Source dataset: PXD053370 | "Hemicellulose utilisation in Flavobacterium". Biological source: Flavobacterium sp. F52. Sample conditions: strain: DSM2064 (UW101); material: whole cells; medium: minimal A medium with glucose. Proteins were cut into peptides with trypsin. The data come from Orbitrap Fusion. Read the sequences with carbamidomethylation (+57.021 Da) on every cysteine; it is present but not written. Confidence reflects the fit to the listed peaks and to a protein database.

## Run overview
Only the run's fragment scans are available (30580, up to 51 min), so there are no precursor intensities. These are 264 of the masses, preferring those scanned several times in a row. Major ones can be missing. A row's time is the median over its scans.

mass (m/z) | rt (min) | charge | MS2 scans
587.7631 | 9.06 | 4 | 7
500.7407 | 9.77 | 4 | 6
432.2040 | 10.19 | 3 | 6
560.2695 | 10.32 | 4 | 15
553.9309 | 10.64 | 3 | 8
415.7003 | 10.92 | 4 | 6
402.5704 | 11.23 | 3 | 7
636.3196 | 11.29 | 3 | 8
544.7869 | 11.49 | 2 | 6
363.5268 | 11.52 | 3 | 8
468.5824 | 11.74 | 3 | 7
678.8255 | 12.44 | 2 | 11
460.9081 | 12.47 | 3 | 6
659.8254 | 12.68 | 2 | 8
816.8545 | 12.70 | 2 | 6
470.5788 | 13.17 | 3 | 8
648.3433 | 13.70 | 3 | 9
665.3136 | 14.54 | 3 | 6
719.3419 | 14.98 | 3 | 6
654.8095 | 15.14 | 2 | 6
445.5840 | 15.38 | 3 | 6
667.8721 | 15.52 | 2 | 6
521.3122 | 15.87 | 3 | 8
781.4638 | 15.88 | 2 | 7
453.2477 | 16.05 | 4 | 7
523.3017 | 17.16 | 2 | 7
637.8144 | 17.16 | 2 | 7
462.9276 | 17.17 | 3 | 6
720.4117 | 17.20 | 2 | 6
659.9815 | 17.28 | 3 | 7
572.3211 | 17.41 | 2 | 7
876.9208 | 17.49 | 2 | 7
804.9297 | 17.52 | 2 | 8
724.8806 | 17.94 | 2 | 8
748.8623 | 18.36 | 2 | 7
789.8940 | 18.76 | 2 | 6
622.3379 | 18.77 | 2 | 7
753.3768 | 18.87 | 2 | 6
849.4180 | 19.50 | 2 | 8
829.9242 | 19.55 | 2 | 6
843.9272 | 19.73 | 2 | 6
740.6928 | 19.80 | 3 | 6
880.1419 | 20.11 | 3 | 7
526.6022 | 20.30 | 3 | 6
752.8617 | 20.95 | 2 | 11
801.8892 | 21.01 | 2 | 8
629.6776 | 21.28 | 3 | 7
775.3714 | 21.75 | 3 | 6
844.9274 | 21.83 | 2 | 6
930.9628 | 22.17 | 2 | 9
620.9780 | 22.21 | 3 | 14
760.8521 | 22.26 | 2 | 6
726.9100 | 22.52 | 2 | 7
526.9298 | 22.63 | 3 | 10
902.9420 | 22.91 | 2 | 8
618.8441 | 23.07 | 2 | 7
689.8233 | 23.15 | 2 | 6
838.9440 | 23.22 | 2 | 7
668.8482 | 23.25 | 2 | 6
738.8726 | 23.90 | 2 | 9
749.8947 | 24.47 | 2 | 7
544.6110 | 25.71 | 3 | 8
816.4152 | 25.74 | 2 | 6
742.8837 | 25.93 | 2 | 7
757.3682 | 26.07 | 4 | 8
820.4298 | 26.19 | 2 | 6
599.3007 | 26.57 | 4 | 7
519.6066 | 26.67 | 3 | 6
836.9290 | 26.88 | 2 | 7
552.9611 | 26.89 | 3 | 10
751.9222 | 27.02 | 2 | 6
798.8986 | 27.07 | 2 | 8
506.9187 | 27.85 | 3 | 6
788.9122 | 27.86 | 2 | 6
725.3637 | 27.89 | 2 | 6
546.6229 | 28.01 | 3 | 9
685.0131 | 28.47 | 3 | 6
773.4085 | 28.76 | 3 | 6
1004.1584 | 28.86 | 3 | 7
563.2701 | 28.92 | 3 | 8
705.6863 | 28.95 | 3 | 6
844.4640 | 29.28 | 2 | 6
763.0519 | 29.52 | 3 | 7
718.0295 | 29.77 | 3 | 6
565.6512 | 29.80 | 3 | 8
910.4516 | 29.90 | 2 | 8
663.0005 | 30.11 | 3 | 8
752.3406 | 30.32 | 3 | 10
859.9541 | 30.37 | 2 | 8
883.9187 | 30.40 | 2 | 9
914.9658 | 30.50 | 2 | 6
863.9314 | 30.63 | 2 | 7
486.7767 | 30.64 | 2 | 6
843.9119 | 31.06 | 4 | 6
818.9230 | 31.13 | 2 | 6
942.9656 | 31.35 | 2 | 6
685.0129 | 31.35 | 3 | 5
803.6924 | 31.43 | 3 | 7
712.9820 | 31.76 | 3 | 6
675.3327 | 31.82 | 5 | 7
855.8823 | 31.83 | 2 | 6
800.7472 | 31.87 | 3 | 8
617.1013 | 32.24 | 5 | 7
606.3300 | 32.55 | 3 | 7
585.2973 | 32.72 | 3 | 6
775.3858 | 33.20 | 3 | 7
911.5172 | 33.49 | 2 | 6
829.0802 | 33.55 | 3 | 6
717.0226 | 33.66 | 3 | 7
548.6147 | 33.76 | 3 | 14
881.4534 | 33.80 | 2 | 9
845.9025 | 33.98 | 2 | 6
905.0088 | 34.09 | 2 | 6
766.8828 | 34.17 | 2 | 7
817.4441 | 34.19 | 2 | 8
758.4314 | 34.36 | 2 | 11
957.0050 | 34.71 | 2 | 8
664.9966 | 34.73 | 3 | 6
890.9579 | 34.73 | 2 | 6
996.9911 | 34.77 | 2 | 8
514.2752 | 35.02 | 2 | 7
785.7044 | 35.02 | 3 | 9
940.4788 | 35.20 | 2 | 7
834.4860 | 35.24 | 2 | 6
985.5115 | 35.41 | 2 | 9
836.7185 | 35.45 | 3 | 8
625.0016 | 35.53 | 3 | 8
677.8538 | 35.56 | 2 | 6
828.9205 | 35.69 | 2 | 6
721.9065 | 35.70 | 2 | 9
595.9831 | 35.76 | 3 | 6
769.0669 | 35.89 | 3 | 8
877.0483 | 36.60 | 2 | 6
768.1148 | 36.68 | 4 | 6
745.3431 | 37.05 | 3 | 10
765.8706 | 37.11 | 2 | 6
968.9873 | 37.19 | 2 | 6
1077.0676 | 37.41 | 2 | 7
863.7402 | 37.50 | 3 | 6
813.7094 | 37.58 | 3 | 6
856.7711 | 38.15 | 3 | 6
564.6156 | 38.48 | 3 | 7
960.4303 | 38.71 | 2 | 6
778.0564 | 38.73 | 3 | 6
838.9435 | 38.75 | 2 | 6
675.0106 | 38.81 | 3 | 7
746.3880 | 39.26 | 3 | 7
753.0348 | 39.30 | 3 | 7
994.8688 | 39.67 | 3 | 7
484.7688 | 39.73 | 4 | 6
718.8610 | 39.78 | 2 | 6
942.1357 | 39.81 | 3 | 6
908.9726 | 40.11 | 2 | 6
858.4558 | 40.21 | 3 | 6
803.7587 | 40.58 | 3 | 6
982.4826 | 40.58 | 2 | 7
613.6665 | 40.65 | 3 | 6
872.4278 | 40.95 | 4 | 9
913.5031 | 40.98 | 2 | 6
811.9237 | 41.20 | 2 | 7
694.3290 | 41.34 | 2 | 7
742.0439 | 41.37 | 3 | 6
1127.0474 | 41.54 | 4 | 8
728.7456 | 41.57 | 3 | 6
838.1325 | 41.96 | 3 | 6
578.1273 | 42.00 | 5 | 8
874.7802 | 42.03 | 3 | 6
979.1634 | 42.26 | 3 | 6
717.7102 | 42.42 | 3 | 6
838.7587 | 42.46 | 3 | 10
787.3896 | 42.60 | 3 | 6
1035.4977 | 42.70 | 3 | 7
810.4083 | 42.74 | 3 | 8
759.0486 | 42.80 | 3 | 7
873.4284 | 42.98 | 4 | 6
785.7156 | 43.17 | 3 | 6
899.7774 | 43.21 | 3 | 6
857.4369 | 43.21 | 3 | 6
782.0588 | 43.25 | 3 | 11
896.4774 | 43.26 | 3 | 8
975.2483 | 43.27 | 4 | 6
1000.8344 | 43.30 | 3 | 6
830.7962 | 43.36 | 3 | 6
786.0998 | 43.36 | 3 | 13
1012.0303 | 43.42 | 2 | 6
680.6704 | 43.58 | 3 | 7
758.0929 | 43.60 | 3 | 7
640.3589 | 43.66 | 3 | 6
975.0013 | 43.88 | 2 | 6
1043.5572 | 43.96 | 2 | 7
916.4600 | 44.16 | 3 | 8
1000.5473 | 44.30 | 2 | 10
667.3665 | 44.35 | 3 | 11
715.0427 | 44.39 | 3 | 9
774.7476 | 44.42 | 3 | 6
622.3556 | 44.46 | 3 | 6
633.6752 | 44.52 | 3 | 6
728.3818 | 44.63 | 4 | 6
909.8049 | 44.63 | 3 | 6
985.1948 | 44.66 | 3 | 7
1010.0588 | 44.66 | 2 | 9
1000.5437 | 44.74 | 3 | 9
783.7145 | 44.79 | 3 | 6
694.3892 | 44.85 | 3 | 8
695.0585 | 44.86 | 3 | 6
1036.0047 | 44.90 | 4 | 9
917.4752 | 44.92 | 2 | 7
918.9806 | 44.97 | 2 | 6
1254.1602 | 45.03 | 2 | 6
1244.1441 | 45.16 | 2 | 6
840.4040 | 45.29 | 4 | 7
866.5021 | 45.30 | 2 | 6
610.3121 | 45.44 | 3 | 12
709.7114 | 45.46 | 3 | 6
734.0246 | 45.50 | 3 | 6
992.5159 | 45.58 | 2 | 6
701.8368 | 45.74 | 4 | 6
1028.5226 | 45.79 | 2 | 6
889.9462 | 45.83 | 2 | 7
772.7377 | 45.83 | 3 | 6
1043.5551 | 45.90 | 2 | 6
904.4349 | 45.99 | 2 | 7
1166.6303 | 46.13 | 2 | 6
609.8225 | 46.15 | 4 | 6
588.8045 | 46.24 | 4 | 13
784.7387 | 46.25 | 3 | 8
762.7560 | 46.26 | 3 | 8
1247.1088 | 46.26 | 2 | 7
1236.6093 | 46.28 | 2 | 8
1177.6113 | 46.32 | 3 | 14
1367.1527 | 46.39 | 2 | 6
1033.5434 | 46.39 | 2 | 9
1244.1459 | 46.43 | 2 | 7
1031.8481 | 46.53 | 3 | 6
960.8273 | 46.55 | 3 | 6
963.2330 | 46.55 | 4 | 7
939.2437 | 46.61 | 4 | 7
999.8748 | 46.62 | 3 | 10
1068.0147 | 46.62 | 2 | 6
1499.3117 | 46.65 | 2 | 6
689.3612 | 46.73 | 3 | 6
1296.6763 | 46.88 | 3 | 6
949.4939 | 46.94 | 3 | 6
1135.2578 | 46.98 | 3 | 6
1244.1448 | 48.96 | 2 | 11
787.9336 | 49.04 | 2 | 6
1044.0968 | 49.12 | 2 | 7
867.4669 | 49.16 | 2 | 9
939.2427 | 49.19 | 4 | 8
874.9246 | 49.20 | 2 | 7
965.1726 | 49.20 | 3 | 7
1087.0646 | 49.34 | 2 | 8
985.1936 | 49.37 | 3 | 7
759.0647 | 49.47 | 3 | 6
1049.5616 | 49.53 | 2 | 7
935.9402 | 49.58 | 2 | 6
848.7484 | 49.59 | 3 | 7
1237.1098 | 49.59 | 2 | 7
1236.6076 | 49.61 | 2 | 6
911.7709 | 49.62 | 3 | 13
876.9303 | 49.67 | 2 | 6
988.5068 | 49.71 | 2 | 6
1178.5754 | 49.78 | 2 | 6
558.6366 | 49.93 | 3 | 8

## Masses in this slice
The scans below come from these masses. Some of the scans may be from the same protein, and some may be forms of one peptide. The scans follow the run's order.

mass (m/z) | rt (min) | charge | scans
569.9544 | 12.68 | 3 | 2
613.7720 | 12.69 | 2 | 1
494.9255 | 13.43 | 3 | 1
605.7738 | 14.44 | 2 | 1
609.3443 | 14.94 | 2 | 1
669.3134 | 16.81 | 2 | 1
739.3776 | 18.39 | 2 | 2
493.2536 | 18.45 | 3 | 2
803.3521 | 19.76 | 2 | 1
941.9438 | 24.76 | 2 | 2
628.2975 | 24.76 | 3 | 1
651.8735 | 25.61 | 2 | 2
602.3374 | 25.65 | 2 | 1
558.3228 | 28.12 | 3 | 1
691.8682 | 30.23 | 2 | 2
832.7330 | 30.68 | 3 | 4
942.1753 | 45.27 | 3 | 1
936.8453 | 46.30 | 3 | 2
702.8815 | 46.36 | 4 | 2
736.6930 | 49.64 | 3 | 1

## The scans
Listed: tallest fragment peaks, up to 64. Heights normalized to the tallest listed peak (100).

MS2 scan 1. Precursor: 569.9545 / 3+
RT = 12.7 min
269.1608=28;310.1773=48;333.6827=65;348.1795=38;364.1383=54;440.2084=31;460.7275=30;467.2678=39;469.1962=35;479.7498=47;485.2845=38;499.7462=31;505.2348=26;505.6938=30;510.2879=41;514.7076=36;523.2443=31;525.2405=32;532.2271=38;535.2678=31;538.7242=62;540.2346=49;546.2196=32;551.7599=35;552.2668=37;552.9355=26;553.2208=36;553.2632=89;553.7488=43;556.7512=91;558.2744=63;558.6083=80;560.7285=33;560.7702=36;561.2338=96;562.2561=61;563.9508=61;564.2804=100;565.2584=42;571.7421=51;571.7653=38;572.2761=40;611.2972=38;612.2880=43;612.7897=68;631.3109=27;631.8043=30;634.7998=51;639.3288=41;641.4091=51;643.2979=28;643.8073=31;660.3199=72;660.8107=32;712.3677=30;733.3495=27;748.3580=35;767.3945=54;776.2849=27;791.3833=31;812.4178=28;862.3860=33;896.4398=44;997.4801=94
Sequences that fit:
  KNKNPETEQESLYK | very strong, 99%
Source protein: N-acetylmuramic acid 6-phosphate etherase (murQ, A0A444W5B4, Flavobacterium anhuiense)
Fragment matches: y2 (310.1773) | y7-NH3^2 (440.2084) | b4-H2O (467.2678) | b4 (485.2845) | y4 (510.2879) | b9^2 (535.2678) | precursor-H2O^3 (563.9508) | precursor-NH3^3 (564.2804) | y10^2 (612.2880) | b11-NH3^2 (634.7998) | y5 (639.3288) | b11^2 (643.2979) | y11-H2O^2 (660.3199) | y11-NH3^2 (660.8107) | y12^2 (733.3495) | y6 (767.3945) | b7 (812.4178) | y7 (896.4398) | y8 (997.4801)

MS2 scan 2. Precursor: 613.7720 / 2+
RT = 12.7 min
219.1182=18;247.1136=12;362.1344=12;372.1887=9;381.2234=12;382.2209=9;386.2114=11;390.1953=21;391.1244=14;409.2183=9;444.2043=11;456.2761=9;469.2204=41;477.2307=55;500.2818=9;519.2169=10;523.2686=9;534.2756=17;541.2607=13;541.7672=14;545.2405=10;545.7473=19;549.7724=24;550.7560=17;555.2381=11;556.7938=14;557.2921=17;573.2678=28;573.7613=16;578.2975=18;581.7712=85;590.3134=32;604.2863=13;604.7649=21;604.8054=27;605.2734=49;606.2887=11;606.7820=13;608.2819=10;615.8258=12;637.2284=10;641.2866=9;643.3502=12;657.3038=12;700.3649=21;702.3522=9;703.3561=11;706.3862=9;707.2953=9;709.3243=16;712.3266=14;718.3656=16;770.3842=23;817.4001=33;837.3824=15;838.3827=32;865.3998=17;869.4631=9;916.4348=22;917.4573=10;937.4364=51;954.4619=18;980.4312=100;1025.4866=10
Sequences that fit:
  M[+15.9949]VDM[+15.9949]QLSNEK | very strong, 99%
Source protein: N-acetylmuramic acid 6-phosphate etherase (murQ, A0A444W5B4, Flavobacterium anhuiense)
Fragment matches: a2 (219.1182) | b2 (247.1136) | b3 (362.1344) | y3-H2O (372.1887) | y3 (390.1953) | DM[+15.9949]Q internal (391.1244) | LSNE internal (444.2043) | y4 (477.2307) | precursor-CH4SO^2 (581.7712) | y5 (590.3134) | precursor-H2O^2 (604.7649) | b5 (637.2284) | y6-H2O (700.3649) | y6 (718.3656) | y7 (865.3998) | y8-CH4SO (916.4348) | y8 (980.4312)
Likely interfering peptide: ASLHNADQIEK (2+), giving b4 (409.2183) | y6 (703.3561) | b7 (709.3243) | y7 (817.4001) | b8 (837.3824) | y8 (954.4619)

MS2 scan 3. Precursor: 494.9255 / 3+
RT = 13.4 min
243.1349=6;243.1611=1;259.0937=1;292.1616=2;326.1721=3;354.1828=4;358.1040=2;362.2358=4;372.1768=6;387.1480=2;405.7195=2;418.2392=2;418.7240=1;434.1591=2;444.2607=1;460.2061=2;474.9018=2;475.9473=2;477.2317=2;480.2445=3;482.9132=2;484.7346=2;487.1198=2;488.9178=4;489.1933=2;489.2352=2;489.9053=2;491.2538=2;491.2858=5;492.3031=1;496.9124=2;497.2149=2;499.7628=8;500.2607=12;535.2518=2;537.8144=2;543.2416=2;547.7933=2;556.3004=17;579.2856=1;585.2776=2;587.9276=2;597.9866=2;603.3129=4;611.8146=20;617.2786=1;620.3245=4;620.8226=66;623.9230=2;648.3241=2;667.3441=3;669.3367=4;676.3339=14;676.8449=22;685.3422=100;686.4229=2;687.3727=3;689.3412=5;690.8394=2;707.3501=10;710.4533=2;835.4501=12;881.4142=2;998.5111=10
Sequences that fit:
  IEELYKSEESKK | very strong, 99%
Fragment matches: b2 (243.1349) | EE internal (259.0937) | y6^2 (354.1828) | y3 (362.2358) | b3 (372.1768) | precursor-H2O^3 (488.9178) | y8-NH3^2 (491.2538) | y4 (491.2858) | y8^2 (499.7628) | y9-NH3^2 (547.7933) | y9^2 (556.3004) | y10-H2O^2 (611.8146) | y5 (620.3245) | y10^2 (620.8226) | b5 (648.3241) | y11-H2O^2 (676.3339) | y11-NH3^2 (676.8449) | y11^2 (685.3422) | y6-H2O (689.3412) | y6 (707.3501) | y7 (835.4501) | y8 (998.5111)

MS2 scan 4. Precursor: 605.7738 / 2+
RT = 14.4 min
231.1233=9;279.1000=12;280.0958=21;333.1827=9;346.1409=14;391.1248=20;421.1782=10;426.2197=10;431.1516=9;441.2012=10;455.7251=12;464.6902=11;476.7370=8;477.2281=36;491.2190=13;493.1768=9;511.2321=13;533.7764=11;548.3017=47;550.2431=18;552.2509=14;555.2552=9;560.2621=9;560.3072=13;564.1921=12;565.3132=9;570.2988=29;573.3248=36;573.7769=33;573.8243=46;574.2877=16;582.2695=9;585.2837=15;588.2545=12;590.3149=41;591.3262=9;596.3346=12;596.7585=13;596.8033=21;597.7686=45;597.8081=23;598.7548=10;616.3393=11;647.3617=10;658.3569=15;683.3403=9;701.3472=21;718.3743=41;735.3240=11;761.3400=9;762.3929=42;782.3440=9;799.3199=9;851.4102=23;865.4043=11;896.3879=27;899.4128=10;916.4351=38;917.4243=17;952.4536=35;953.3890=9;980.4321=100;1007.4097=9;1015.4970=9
Compared with scan 2, the neutral mass is about 16.00 Da lighter. The peaks in common include scan 2's y4, y5, y6, y7 and y8. Shifted by that mass: that scan's b3 to 346.1409.
Sequences that fit:
  MVDM[+15.9949]QLSNEK | very strong, 99%
Source protein: N-acetylmuramic acid 6-phosphate etherase (murQ, A0A444W5B4, Flavobacterium anhuiense)
Fragment matches: b3 (346.1409) | DM[+15.9949]Q internal (391.1248) | y4 (477.2281) | b4 (493.1768) | precursor-CH4SO^2 (573.7769) | y5 (590.3149) | y6-NH3 (701.3472) | y6 (718.3743) | y7 (865.4043) | y8-CH4SO (916.4351) | y8 (980.4321) | y9-CH4SO (1015.4970)

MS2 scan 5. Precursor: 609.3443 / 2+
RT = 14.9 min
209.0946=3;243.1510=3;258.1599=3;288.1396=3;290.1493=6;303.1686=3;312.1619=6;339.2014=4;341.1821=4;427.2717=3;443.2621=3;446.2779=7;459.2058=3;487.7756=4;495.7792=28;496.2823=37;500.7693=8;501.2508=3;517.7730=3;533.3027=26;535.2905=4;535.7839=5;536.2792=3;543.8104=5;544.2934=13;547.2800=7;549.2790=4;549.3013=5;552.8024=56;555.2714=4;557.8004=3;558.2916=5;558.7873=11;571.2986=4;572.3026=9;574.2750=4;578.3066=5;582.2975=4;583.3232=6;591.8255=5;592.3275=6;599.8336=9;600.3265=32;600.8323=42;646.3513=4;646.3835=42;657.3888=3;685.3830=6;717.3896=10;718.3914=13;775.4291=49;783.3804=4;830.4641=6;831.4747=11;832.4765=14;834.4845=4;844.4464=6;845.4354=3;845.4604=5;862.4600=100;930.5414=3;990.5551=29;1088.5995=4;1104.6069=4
Sequences that fit:
  INKSEISTAVR | very strong, 99%
Fragment matches: b3-NH3 (339.2014) | b4 (443.2621) | y4 (446.2779) | y9^2 (495.7792) | y5 (533.3027) | y10-NH3^2 (544.2934) | y10^2 (552.8024) | b5-NH3 (555.2714) | b5 (572.3026) | precursor-NH3^2 (600.8323) | y6 (646.3835) | a6 (657.3888) | b6 (685.3830) | y7 (775.4291) | y8-H2O (844.4464) | y8-NH3 (845.4354) | y8 (862.4600) | y9 (990.5551) | y10 (1104.6069)

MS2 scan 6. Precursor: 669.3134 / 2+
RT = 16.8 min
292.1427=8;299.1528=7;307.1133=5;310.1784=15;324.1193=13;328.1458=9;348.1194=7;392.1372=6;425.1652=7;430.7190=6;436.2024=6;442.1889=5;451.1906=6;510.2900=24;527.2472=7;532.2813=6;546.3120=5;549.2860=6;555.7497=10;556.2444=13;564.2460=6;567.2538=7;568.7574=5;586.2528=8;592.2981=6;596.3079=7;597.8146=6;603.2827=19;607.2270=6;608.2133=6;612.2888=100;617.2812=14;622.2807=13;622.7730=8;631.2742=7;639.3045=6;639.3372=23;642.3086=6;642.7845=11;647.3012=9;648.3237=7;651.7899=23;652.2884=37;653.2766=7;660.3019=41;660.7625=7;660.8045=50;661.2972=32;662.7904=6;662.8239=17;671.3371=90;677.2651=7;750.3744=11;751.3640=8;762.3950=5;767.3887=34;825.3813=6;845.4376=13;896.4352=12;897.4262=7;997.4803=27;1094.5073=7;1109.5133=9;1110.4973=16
Against scan 1, the neutral mass is about 370.23 Da lighter. Shared peaks include that scan's y2, y4, y5, y6, y7, y8 and y10^2. Shifted by that mass: scan 1's b7 to 442.1889 (b4 here).
Sequences that fit:
  NPETEQESLYK | very strong, 99%
Source protein: N-acetylmuramic acid 6-phosphate etherase (murQ, A0A444W5B4, Flavobacterium anhuiense)
Fragment matches: y2 (310.1784) | b3-NH3 (324.1193) | b4-NH3 (425.1652) | b4 (442.1889) | y4 (510.2900) | y10-H2O^2 (603.2827) | y10^2 (612.2888) | y5 (639.3372) | precursor-H2O^2 (660.3019) | precursor-NH3^2 (660.8045) | y6-NH3 (750.3744) | y6 (767.3887) | y7 (896.4352) | y8 (997.4803) | y9-NH3 (1109.5133)

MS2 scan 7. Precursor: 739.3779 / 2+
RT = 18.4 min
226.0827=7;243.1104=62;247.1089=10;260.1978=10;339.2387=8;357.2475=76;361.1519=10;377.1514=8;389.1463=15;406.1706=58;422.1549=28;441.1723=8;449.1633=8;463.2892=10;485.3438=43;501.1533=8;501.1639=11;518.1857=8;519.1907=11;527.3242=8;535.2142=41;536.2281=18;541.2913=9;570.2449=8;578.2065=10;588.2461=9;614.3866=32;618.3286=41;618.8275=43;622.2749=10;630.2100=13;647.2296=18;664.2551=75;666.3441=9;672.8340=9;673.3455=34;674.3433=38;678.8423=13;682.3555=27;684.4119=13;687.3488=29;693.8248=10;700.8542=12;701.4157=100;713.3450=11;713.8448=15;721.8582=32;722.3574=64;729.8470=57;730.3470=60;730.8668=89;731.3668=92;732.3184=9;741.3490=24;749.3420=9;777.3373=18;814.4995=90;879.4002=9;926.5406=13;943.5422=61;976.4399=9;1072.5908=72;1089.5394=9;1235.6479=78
Sequences that fit:
  NQYEEISEKPLK | very strong, 99%
Fragment matches: b2-NH3 (226.0827) | b2 (243.1104) | y2 (260.1978) | y3-H2O (339.2387) | y3 (357.2475) | b3-NH3 (389.1463) | b3 (406.1706) | YEE internal (422.1549) | y4 (485.3438) | b4-NH3 (518.1857) | b4 (535.2142) | y5 (614.3866) | y10^2 (618.3286) | y10^2+i (618.8275) | b5-NH3 (647.2296) | b5 (664.2551) | y11-H2O^2 (673.3455) | y11^2 (682.3555) | y6 (701.4157) | precursor-NH3^2 (730.8668) | precursor-NH3^2+i (731.3668) | a6 (749.3420) | b6 (777.3373) | y7 (814.4995) | y8 (943.5422) | y9 (1072.5908) | y10 (1235.6479)

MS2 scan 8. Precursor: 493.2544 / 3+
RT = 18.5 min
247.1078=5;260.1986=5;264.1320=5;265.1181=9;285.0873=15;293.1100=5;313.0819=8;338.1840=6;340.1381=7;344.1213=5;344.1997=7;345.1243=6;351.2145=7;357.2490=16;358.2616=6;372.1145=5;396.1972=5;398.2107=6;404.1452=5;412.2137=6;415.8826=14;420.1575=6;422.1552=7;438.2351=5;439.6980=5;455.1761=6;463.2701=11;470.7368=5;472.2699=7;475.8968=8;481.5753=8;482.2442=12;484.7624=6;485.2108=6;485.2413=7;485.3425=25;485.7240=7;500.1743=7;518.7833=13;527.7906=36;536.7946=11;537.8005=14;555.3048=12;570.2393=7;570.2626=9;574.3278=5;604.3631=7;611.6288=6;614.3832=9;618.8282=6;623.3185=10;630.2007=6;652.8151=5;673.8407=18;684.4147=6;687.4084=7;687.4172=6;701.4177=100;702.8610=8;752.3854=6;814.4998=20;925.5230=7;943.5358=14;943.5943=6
Same neutral mass as scan 7, in a different charge state and at about the same time. Recurring here: that scan's y2, y3, y4, y5, y6, y7 and y8.
Sequences that fit:
  NQYEEISEKPLK | very strong, 99%
Fragment matches: y2 (260.1986) | YE-CO internal (265.1181) | YE internal (293.1100) | y6^2 (351.2145) | y3 (357.2490) | YEE-H2O internal (404.1452) | YEE internal (422.1552) | y8-H2O^2 (463.2701) | y8^2 (472.2699) | y4 (485.3425) | y9-H2O^2 (527.7906) | y9^2 (536.7946) | y5 (614.3832) | y11-NH3^2 (673.8407) | y6 (701.4177) | y7 (814.4998) | y8-H2O (925.5230) | y8 (943.5358)

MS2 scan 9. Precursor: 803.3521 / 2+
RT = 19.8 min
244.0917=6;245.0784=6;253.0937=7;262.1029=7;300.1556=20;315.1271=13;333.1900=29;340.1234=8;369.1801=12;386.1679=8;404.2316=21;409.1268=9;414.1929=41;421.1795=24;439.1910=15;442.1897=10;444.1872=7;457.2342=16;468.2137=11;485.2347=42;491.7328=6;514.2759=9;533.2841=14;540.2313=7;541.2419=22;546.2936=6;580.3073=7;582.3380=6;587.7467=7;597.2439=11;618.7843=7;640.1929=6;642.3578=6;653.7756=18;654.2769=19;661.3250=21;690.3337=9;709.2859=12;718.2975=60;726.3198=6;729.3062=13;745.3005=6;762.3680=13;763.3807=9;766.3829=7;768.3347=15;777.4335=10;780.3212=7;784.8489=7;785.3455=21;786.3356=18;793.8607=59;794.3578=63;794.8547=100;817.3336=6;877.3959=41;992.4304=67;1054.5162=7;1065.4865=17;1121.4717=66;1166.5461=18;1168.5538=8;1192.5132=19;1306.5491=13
Sequences that fit:
  AVENAEDDTEQAWK | very strong, 99%
Source protein: N-acetylmuramic acid 6-phosphate etherase (murQ, A0A444W5B4, Flavobacterium anhuiense)
Fragment matches: EN internal (244.0917) | b3 (300.1556) | ENA internal (315.1271) | y2 (333.1900) | y3 (404.2316) | b4 (414.1929) | b5-NH3 (468.2137) | b5 (485.2347) | y4-H2O (514.2759) | y10-H2O^2 (587.7467) | b6-NH3 (597.2439) | y11^2 (653.7756) | y11^2+i (654.2769) | y5 (661.3250) | y12-H2O^2 (709.2859) | y12^2 (718.2975) | b7 (729.3062) | y6 (762.3680) | precursor-H2O^2 (794.3578) | precursor-NH3^2 (794.8547) | y7 (877.3959) | y8 (992.4304) | y9 (1121.4717) | y10 (1192.5132) | y11 (1306.5491)

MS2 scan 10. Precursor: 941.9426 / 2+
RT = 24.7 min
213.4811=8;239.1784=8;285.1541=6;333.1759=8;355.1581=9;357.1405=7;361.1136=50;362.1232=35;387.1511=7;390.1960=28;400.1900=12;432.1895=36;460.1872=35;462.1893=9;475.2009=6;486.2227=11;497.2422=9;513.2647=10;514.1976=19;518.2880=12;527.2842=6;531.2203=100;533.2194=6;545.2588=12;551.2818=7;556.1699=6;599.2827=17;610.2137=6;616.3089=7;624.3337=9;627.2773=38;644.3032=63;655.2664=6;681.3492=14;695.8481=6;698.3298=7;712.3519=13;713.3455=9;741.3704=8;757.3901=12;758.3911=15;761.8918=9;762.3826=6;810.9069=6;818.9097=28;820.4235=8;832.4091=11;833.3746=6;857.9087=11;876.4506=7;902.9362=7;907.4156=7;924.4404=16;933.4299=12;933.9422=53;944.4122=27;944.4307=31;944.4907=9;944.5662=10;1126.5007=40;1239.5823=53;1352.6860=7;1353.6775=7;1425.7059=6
Sequences that fit:
  MDNVAIIDSENYKGDAK | very strong, 98%
Source protein: TonB-dependent receptor (NU08_4355, A0A444VSI5, Flavobacterium anhuiense)
Fragment matches: NVA internal (285.1541) | y3 (333.1759) | b3 (361.1136) | y4 (390.1960) | a4 (432.1895) | b4 (460.1872) | y9-H2O^2 (497.2422) | b5-NH3 (514.1976) | y5 (518.2880) | b5 (531.2203) | a6 (616.3089) | b6-NH3 (627.2773) | b6 (644.3032) | y6 (681.3492) | y13^2 (712.3519) | b7 (757.3901) | y14^2 (761.8918) | y15^2 (818.9097) | b15^2 (833.3746) | y8-NH3 (907.4156) | y8 (924.4404) | precursor-NH3^2 (933.4299) | y10 (1126.5007) | y11 (1239.5823) | y12 (1352.6860)

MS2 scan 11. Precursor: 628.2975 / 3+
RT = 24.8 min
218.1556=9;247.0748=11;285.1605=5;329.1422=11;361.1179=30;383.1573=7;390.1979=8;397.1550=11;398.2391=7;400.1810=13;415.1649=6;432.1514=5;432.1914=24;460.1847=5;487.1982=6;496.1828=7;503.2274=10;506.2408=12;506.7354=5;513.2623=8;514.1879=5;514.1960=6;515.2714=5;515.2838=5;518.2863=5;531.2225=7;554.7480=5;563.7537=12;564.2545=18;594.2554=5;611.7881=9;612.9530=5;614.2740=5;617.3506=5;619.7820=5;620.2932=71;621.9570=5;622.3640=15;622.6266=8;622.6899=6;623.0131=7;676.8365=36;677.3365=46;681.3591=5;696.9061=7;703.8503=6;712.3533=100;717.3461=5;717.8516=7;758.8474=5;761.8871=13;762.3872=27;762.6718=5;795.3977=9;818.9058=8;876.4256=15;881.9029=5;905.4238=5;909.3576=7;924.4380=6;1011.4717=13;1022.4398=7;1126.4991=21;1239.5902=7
The same neutral mass as scan 10, at another charge and at about the same time. Recurring here: that scan's y5, y6, y8, y10, y11, y13^2, y14^2 and y15^2.
Sequences that fit:
  MDNVAIIDSENYKGDAK | very strong, 99%
Source protein: TonB-dependent receptor (NU08_4355, A0A444VSI5, Flavobacterium anhuiense)
Fragment matches: b2 (247.0748) | DNV internal (329.1422) | b3 (361.1179) | y4 (390.1979) | NVAI internal (398.2391) | DNVA internal (400.1810) | a4 (432.1914) | b4 (460.1847) | a5 (503.2274) | y9^2 (506.2408) | b5-NH3 (514.1960) | y5 (518.2863) | b5 (531.2225) | y10-H2O^2 (554.7480) | y10^2 (563.7537) | y11-NH3^2 (611.7881) | y11^2 (620.2932) | precursor-NH3^3 (622.6266) | y12^2 (676.8365) | y12^2+i (677.3365) | y6 (681.3591) | y13-NH3^2 (703.8503) | y13^2 (712.3533) | y14^2 (761.8871) | y7 (795.3977) | y15^2 (818.9058) | y16^2 (876.4256) | y8 (924.4380) | y9 (1011.4717) | y10 (1126.4991) | y11 (1239.5902)

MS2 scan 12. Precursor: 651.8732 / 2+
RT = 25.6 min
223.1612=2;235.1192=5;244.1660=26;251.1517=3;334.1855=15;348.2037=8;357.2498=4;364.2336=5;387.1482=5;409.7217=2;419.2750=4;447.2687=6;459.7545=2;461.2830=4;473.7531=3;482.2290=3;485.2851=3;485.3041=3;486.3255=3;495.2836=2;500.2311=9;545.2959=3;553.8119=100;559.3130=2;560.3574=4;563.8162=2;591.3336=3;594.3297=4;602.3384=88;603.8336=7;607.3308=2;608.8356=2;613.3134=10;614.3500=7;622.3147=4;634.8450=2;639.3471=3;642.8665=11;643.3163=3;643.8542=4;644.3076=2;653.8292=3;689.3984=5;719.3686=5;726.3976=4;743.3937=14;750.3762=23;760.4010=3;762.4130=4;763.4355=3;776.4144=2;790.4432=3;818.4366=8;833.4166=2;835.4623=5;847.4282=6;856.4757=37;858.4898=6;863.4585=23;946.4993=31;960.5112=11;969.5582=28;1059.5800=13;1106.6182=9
Sequences that fit:
  VPHIIEEQIPK | very strong, 99%
Source protein: N-acetylmuramic acid 6-phosphate etherase (murQ, A0A444W5B4, Flavobacterium anhuiense)
Fragment matches: PH internal (235.1192) | y2 (244.1660) | HI internal (251.1517) | b3 (334.1855) | PHI internal (348.2037) | y3 (357.2498) | HII internal (364.2336) | EEQ internal (387.1482) | b7^2 (409.7217) | a4 (419.2750) | b4 (447.2687) | PHII internal (461.2830) | b8^2 (473.7531) | y8^2 (485.2851) | y4 (485.3041) | IEEQ internal (500.2311) | y9-NH3^2 (545.2959) | y9^2 (553.8119) | b5 (560.3574) | y10^2 (602.3384) | y5 (614.3500) | precursor-H2O^2 (642.8665) | b6 (689.3984) | PHIIEE internal (719.3686) | y6 (743.3937) | a7 (790.4432) | b7 (818.4366) | y7 (856.4757) | b8 (946.4993) | y8 (969.5582) | b9 (1059.5800) | y9 (1106.6182)

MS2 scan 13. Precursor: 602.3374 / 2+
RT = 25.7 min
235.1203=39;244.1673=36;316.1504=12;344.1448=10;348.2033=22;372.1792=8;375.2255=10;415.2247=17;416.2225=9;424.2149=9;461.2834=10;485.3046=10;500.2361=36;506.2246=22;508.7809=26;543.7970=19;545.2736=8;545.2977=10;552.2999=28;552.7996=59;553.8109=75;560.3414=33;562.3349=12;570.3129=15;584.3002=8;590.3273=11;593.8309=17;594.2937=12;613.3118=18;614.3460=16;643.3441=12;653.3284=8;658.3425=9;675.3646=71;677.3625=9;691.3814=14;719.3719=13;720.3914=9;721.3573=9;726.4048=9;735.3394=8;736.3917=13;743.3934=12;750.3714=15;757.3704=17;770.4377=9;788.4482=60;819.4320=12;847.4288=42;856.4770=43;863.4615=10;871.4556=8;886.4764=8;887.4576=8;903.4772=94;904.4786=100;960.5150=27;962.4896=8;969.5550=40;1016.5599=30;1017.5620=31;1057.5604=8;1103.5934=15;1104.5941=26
Relative to scan 12, the neutral mass is about 99.07 Da lighter. The peaks in common include that scan's y2, y4, y5, y6, y7, y8 and y9^2. Shifted by that mass: scan 12's b3 to 235.1203 (b2 here), b4 to 348.2033 (b3 here), b5 to 461.2834 (b4 here), b6 to 590.3273 (b5 here), b7 to 719.3719 (b6 here).
Sequences that fit:
  PHIIEEQIPK | very strong, 99%
Source protein: N-acetylmuramic acid 6-phosphate etherase (murQ, A0A444W5B4, Flavobacterium anhuiense)
Fragment matches: b2 (235.1203) | y2 (244.1673) | b3 (348.2033) | b7^2 (424.2149) | b4 (461.2834) | y4 (485.3046) | IEEQ internal (500.2361) | y9-NH3^2 (545.2977) | y9^2 (553.8109) | a5 (562.3349) | b5 (590.3273) | precursor-NH3^2 (593.8309) | y5 (614.3460) | b6 (719.3719) | y6 (743.3934) | a7 (819.4320) | b7 (847.4288) | y7 (856.4770) | b8 (960.5150) | y8 (969.5550) | b9 (1057.5604)

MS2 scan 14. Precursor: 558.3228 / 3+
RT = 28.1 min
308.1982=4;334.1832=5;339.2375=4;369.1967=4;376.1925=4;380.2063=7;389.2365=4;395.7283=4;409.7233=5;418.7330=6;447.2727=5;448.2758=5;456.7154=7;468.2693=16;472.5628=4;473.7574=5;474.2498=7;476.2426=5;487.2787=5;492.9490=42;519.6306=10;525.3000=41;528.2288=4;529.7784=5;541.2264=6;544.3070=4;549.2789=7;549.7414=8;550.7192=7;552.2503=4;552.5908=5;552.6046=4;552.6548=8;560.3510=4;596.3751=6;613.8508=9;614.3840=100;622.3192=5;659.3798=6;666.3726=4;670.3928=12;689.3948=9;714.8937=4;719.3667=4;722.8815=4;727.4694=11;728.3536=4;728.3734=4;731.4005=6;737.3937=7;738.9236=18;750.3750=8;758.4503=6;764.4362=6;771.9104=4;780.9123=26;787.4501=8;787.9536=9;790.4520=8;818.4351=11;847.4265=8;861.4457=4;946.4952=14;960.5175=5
Relative to scan 12, this peptide measures about 370.21 Da heavier. Recurring here: that scan's b3, b4, b5, b6, b7, b7^2, b8 and b8^2. Moved by the same mass, divided by the ion's charge: that scan's y2 to 614.3840 (y5 here), y3 to 727.4694 (y6 here), y8^2 to 670.3928 (y11^2 here), y9^2 to 738.9236 (y12^2 here), y10^2 to 787.4501 (y13^2 here).
Sequences that fit:
  VPHIIEEQIPKIEK | very strong, 99%
Source protein: N-acetylmuramic acid 6-phosphate etherase (murQ, A0A444W5B4, Flavobacterium anhuiense)
Fragment matches: b3 (334.1832) | IPK internal (339.2375) | y3 (389.2365) | b7^2 (409.7233) | b4 (447.2727) | b8^2 (473.7574) | y12^3 (492.9490) | y13^3 (525.3000) | precursor-NH3^3 (552.6548) | b5 (560.3510) | y5-H2O (596.3751) | y10^2 (613.8508) | y5 (614.3840) | y11^2 (670.3928) | b6 (689.3948) | PHIIEE internal (719.3667) | y6 (727.4694) | y12^2 (738.9236) | y13^2 (787.4501) | y13^2+i (787.9536) | b7 (818.4351) | b8 (946.4952)

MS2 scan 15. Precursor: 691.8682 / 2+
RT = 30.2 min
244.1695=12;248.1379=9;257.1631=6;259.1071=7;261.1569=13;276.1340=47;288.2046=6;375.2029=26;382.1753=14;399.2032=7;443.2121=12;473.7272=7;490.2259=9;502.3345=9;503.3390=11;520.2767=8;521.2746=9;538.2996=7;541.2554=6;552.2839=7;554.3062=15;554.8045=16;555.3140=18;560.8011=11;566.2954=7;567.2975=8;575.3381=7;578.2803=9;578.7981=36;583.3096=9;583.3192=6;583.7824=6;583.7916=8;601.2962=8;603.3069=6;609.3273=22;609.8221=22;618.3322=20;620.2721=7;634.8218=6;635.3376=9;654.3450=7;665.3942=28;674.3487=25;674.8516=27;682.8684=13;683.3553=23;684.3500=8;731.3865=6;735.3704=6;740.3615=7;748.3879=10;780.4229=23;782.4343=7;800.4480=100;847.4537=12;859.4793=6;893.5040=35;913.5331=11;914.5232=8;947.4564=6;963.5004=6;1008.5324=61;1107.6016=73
Sequences that fit:
  FQVDLDYKINK | very strong, 99%
Fragment matches: a2 (248.1379) | b2-NH3 (259.1071) | y2 (261.1569) | b2 (276.1340) | b3 (375.2029) | VDLD internal (443.2121) | b4 (490.2259) | y4 (502.3345) | LDYK internal (520.2767) | y9^2 (554.3062) | y9^2+i (554.8045) | b5 (603.3069) | y10-H2O^2 (609.3273) | y10^2 (618.3322) | y5 (665.3942) | precursor-H2O^2 (682.8684) | precursor-NH3^2 (683.3553) | y6 (780.4229) | y7 (893.5040) | y8 (1008.5324) | y9 (1107.6016)

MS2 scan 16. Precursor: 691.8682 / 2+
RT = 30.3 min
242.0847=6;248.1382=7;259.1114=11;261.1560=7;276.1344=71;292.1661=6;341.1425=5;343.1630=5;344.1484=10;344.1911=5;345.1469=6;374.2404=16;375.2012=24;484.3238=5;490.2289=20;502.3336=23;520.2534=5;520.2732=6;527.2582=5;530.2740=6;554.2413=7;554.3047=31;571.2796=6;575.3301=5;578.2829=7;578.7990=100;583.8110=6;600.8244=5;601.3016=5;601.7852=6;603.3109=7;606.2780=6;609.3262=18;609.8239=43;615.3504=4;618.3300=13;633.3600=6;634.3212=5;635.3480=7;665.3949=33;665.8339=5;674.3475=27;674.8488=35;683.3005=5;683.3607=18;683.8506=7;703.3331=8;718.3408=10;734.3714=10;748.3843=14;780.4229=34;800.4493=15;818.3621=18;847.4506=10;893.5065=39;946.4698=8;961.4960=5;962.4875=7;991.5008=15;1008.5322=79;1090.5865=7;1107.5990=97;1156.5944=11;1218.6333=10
Same precursor as scan 15 and at about the same time. Shared peaks include scan 15's y4, y5, y6, y7, y8, y9, y9^2 and y10^2.
Sequences that fit:
  FQVDLDYKINK | very strong, 99%
Fragment matches: a2 (248.1382) | b2-NH3 (259.1114) | y2 (261.1560) | b2 (276.1344) | YK internal (292.1661) | QVD internal (343.1630) | y3 (374.2404) | b3 (375.2012) | y4-H2O (484.3238) | b4 (490.2289) | y4 (502.3336) | LDYK internal (520.2732) | y9^2 (554.3047) | b5 (603.3109) | y10-H2O^2 (609.3262) | y10-NH3^2 (609.8239) | y10^2 (618.3300) | y5 (665.3949) | precursor-NH3^2 (683.3607) | b6 (718.3408) | y6 (780.4229) | y7 (893.5065) | y8 (1008.5322) | y9-NH3 (1090.5865) | y9 (1107.5990)

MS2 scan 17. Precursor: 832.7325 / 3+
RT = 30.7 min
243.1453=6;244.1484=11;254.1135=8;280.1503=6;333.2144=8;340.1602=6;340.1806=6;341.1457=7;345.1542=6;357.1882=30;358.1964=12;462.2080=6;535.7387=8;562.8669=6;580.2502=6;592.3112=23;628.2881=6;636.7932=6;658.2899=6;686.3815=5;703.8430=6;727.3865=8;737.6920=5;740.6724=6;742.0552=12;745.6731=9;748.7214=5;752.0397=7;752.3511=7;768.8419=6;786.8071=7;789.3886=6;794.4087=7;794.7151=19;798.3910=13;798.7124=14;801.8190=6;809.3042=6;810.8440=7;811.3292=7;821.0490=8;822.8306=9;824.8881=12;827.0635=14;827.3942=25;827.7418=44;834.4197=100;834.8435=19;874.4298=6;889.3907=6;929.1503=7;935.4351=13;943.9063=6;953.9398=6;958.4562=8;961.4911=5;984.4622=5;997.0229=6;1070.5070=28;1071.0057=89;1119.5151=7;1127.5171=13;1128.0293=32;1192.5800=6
Sequences that fit:
  NKNPETEQESLYKDLDQMSVK | strong, 90%
Source protein: N-acetylmuramic acid 6-phosphate etherase (murQ, A0A444W5B4, Flavobacterium anhuiense)
Fragment matches: b2 (243.1453) | y3 (333.2144) | b3-NH3 (340.1602) | b3 (357.1882) | b8-H2O^2 (462.2080) | b9^2 (535.7387) | y5 (592.3112) | y20^3 (794.7151) | precursor-NH3^3 (827.0635) | precursor-NH3^3+i (827.3942) | y8 (935.4351) | y18^2 (1070.5070) | y19^2 (1127.5171)

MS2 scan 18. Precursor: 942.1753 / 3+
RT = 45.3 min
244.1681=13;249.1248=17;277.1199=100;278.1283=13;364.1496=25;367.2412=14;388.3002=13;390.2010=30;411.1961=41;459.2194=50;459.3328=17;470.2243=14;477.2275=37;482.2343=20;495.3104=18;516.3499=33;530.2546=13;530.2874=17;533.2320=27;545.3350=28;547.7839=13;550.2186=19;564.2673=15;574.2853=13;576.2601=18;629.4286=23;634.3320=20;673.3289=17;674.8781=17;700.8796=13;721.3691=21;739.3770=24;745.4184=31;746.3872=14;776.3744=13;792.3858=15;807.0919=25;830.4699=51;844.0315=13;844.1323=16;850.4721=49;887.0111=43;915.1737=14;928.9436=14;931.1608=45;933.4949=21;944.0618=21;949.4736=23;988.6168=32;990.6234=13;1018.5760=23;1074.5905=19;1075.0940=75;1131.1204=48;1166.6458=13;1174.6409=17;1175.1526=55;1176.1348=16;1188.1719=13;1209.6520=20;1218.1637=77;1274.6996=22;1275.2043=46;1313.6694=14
Sequences that fit:
  FEISSLDM[+15.9949]IIGIAASGNTPYVLGALKK | very strong, 99%
Source protein: N-acetylmuramic acid 6-phosphate etherase (murQ, A0A444W5B4, Flavobacterium anhuiense)
Fragment matches: a2 (249.1248) | b2 (277.1199) | b3 (390.2010) | b4-H2O (459.2194) | y4 (459.3328) | b4 (477.2275) | y5 (516.3499) | y10^2 (545.3350) | b5 (564.2673) | y6 (629.4286) | y15^2 (745.4184) | b7 (792.3858) | y17^2 (830.4699) | y18^2 (887.0111) | y9 (988.6168) | y21^2 (1074.5905) | y22^2 (1131.1204) | y23^2 (1174.6409) | y24-NH3^2 (1209.6520) | y24^2 (1218.1637) | y25^2 (1274.6996) | y25^2+i (1275.2043)

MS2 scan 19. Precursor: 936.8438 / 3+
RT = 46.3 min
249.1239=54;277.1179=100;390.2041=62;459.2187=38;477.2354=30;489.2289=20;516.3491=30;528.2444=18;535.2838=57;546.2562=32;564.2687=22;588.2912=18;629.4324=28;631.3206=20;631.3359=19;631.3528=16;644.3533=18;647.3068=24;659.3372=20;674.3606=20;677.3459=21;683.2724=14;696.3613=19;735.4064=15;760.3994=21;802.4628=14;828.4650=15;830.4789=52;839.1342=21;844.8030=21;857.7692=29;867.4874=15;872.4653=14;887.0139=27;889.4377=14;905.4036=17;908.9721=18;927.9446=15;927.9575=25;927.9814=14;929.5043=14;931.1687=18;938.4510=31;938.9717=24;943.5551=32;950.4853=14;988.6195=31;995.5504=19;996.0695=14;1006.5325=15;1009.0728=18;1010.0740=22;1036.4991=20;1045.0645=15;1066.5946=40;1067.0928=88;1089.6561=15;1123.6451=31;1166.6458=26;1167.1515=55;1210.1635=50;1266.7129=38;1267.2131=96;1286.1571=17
Compared with scan 18, this peptide measures about 15.99 Da lighter. Recurring here: scan 18's b3, b4, b5, y5, y6, y9, y17^2 and y18^2. Shifted by that mass, divided by the ion's charge: scan 18's y21^2 to 1066.5946, y23^2 to 1166.6458, y24^2 to 1210.1635, y25^2 to 1266.7129.
Sequences that fit:
  FEISSLDMIIGIAASGNTPYVLGALKK | very strong, 99%
Source protein: N-acetylmuramic acid 6-phosphate etherase (murQ, A0A444W5B4, Flavobacterium anhuiense)
Fragment matches: a2 (249.1239) | b2 (277.1179) | b3 (390.2041) | b4-H2O (459.2187) | b4 (477.2354) | y5 (516.3491) | b5-H2O (546.2562) | b5 (564.2687) | y6 (629.4324) | b6-H2O (659.3372) | b6 (677.3459) | y17^2 (830.4789) | y25^3 (844.8030) | y18^2 (887.0139) | b8-H2O (905.4036) | precursor-NH3^3 (931.1687) | y19^2 (943.5551) | y9 (988.6195) | y20^2 (1009.0728) | b9 (1036.4991) | y21^2 (1066.5946) | y21^2+i (1067.0928) | y10 (1089.6561) | y23^2 (1166.6458) | y23^2+i (1167.1515) | y24^2 (1210.1635) | y25^2 (1266.7129) | y25^2+i (1267.2131)

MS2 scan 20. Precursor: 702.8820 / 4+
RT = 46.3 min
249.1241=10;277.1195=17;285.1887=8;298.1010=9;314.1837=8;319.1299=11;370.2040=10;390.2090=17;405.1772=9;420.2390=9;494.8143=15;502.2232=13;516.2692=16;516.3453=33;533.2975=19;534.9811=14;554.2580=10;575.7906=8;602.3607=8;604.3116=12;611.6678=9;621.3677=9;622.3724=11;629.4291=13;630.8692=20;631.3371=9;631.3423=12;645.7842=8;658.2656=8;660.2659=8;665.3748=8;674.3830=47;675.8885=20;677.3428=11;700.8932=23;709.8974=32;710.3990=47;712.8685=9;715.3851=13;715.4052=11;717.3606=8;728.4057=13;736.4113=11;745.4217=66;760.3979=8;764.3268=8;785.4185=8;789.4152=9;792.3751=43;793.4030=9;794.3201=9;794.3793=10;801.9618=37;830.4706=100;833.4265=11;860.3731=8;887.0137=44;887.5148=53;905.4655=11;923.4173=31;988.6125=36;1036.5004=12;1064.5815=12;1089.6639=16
The same neutral mass as scan 19, in a different charge state and at about the same time. Recurring here: that scan's b6, b9, y5, y6, y9, y10, y17^2 and y18^2.
Sequences that fit:
  FEISSLDMIIGIAASGNTPYVLGALKK | very strong, 99%
Source protein: N-acetylmuramic acid 6-phosphate etherase (murQ, A0A444W5B4, Flavobacterium anhuiense)
Fragment matches: a2 (249.1241) | b2 (277.1195) | b3 (390.2090) | y9^2 (494.8143) | y5 (516.3453) | y16^3 (534.9811) | y11^2 (602.3607) | y6 (629.4291) | y12^2 (630.8692) | y13-H2O^2 (665.3748) | y13^2 (674.3830) | b6 (677.3428) | y14-H2O^2 (700.8932) | y14^2 (709.8974) | y14^2+i (710.3990) | y15-H2O^2 (736.4113) | y15^2 (745.4217) | b7 (792.3751) | y16^2 (801.9618) | y17^2 (830.4706) | y18^2 (887.0137) | y18^2+i (887.5148) | b8 (923.4173) | y9 (988.6125) | b9 (1036.5004) | y10 (1089.6639)

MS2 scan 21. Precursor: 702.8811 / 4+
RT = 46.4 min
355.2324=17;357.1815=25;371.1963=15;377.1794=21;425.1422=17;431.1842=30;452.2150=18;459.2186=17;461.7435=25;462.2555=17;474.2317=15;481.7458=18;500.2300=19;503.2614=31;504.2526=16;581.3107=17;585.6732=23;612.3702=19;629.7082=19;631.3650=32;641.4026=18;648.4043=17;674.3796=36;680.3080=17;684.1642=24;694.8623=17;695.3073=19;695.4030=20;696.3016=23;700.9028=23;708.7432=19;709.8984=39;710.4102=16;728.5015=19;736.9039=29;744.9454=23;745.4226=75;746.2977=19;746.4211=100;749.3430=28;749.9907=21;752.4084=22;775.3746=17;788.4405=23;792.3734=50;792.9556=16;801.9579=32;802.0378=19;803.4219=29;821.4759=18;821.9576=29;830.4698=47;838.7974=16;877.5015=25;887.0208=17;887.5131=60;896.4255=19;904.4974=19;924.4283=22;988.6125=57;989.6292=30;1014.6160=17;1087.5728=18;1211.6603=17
The same precursor as scan 20 and at about the same time. Shared peaks include that scan's b7, y9, y13^2, y14^2, y15^2, y16^2, y17^2 and y18^2.
Sequences that fit:
  FEISSLDMIIGIAASGNTPYVLGALKK | strong, 90%
Source protein: N-acetylmuramic acid 6-phosphate etherase (murQ, A0A444W5B4, Flavobacterium anhuiense)
Fragment matches: IGIA internal (355.2324) | b4-H2O (459.2186) | y13^2 (674.3796) | y14^2 (709.8984) | y7 (728.5015) | y15-NH3^2 (736.9039) | y15^2 (745.4226) | b7 (792.3734) | y16-H2O^2 (792.9556) | y16^2 (801.9579) | y17-NH3^2 (821.9576) | y17^2 (830.4698) | y18^2 (887.0208) | y9 (988.6125)

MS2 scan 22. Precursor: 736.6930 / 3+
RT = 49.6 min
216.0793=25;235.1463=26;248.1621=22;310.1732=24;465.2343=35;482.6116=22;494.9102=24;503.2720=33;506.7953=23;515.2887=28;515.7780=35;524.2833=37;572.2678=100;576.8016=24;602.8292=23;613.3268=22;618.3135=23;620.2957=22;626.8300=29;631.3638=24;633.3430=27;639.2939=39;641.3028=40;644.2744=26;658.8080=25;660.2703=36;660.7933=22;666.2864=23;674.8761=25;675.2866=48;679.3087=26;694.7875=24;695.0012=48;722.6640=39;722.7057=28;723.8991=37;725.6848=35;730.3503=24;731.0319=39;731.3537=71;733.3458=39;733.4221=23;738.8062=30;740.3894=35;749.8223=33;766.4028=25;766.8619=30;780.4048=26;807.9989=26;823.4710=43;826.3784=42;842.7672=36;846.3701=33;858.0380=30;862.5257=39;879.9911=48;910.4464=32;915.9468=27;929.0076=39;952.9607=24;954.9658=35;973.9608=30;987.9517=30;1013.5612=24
Sequences that fit: no peptide assigned

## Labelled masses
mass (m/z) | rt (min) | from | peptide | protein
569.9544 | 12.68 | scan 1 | KNKNPETEQESLYK | murQ
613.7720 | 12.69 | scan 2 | M[+15.9949]VDM[+15.9949]QLSNEK | murQ
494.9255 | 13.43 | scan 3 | IEELYKSEESKK | -
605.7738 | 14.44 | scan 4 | MVDM[+15.9949]QLSNEK | murQ
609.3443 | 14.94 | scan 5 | INKSEISTAVR | -
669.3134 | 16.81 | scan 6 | NPETEQESLYK | murQ
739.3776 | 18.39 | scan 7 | NQYEEISEKPLK | -
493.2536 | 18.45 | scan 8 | NQYEEISEKPLK | -
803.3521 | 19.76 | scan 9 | AVENAEDDTEQAWK | murQ
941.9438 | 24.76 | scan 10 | MDNVAIIDSENYKGDAK | TonB-dependent receptor (A0A444VSI5)
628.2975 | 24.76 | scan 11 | MDNVAIIDSENYKGDAK | TonB-dependent receptor (A0A444VSI5)
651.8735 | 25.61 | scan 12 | VPHIIEEQIPK | murQ
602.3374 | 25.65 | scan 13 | PHIIEEQIPK | murQ
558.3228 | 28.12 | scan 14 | VPHIIEEQIPKIEK | murQ
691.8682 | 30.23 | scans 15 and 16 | FQVDLDYKINK | -
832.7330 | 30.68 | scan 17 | NKNPETEQESLYKDLDQMSVK | murQ
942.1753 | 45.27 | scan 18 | FEISSLDM[+15.9949]IIGIAASGNTPYVLGALKK | murQ
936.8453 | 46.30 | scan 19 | FEISSLDMIIGIAASGNTPYVLGALKK | murQ
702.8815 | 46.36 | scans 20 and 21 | FEISSLDMIIGIAASGNTPYVLGALKK | murQ
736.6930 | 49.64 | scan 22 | unknown | -

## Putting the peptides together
- Scans 1, 2, 4, 6, 9, 12, 13, 14, 17, 18, 19, 20 and 21: 9 peptides of N-acetylmuramic acid 6-phosphate etherase (murQ, A0A444W5B4, Flavobacterium anhuiense). These scans cover residues 2-23, 36-49, 108-121, 126-152 and 223-232 of its 275 residues.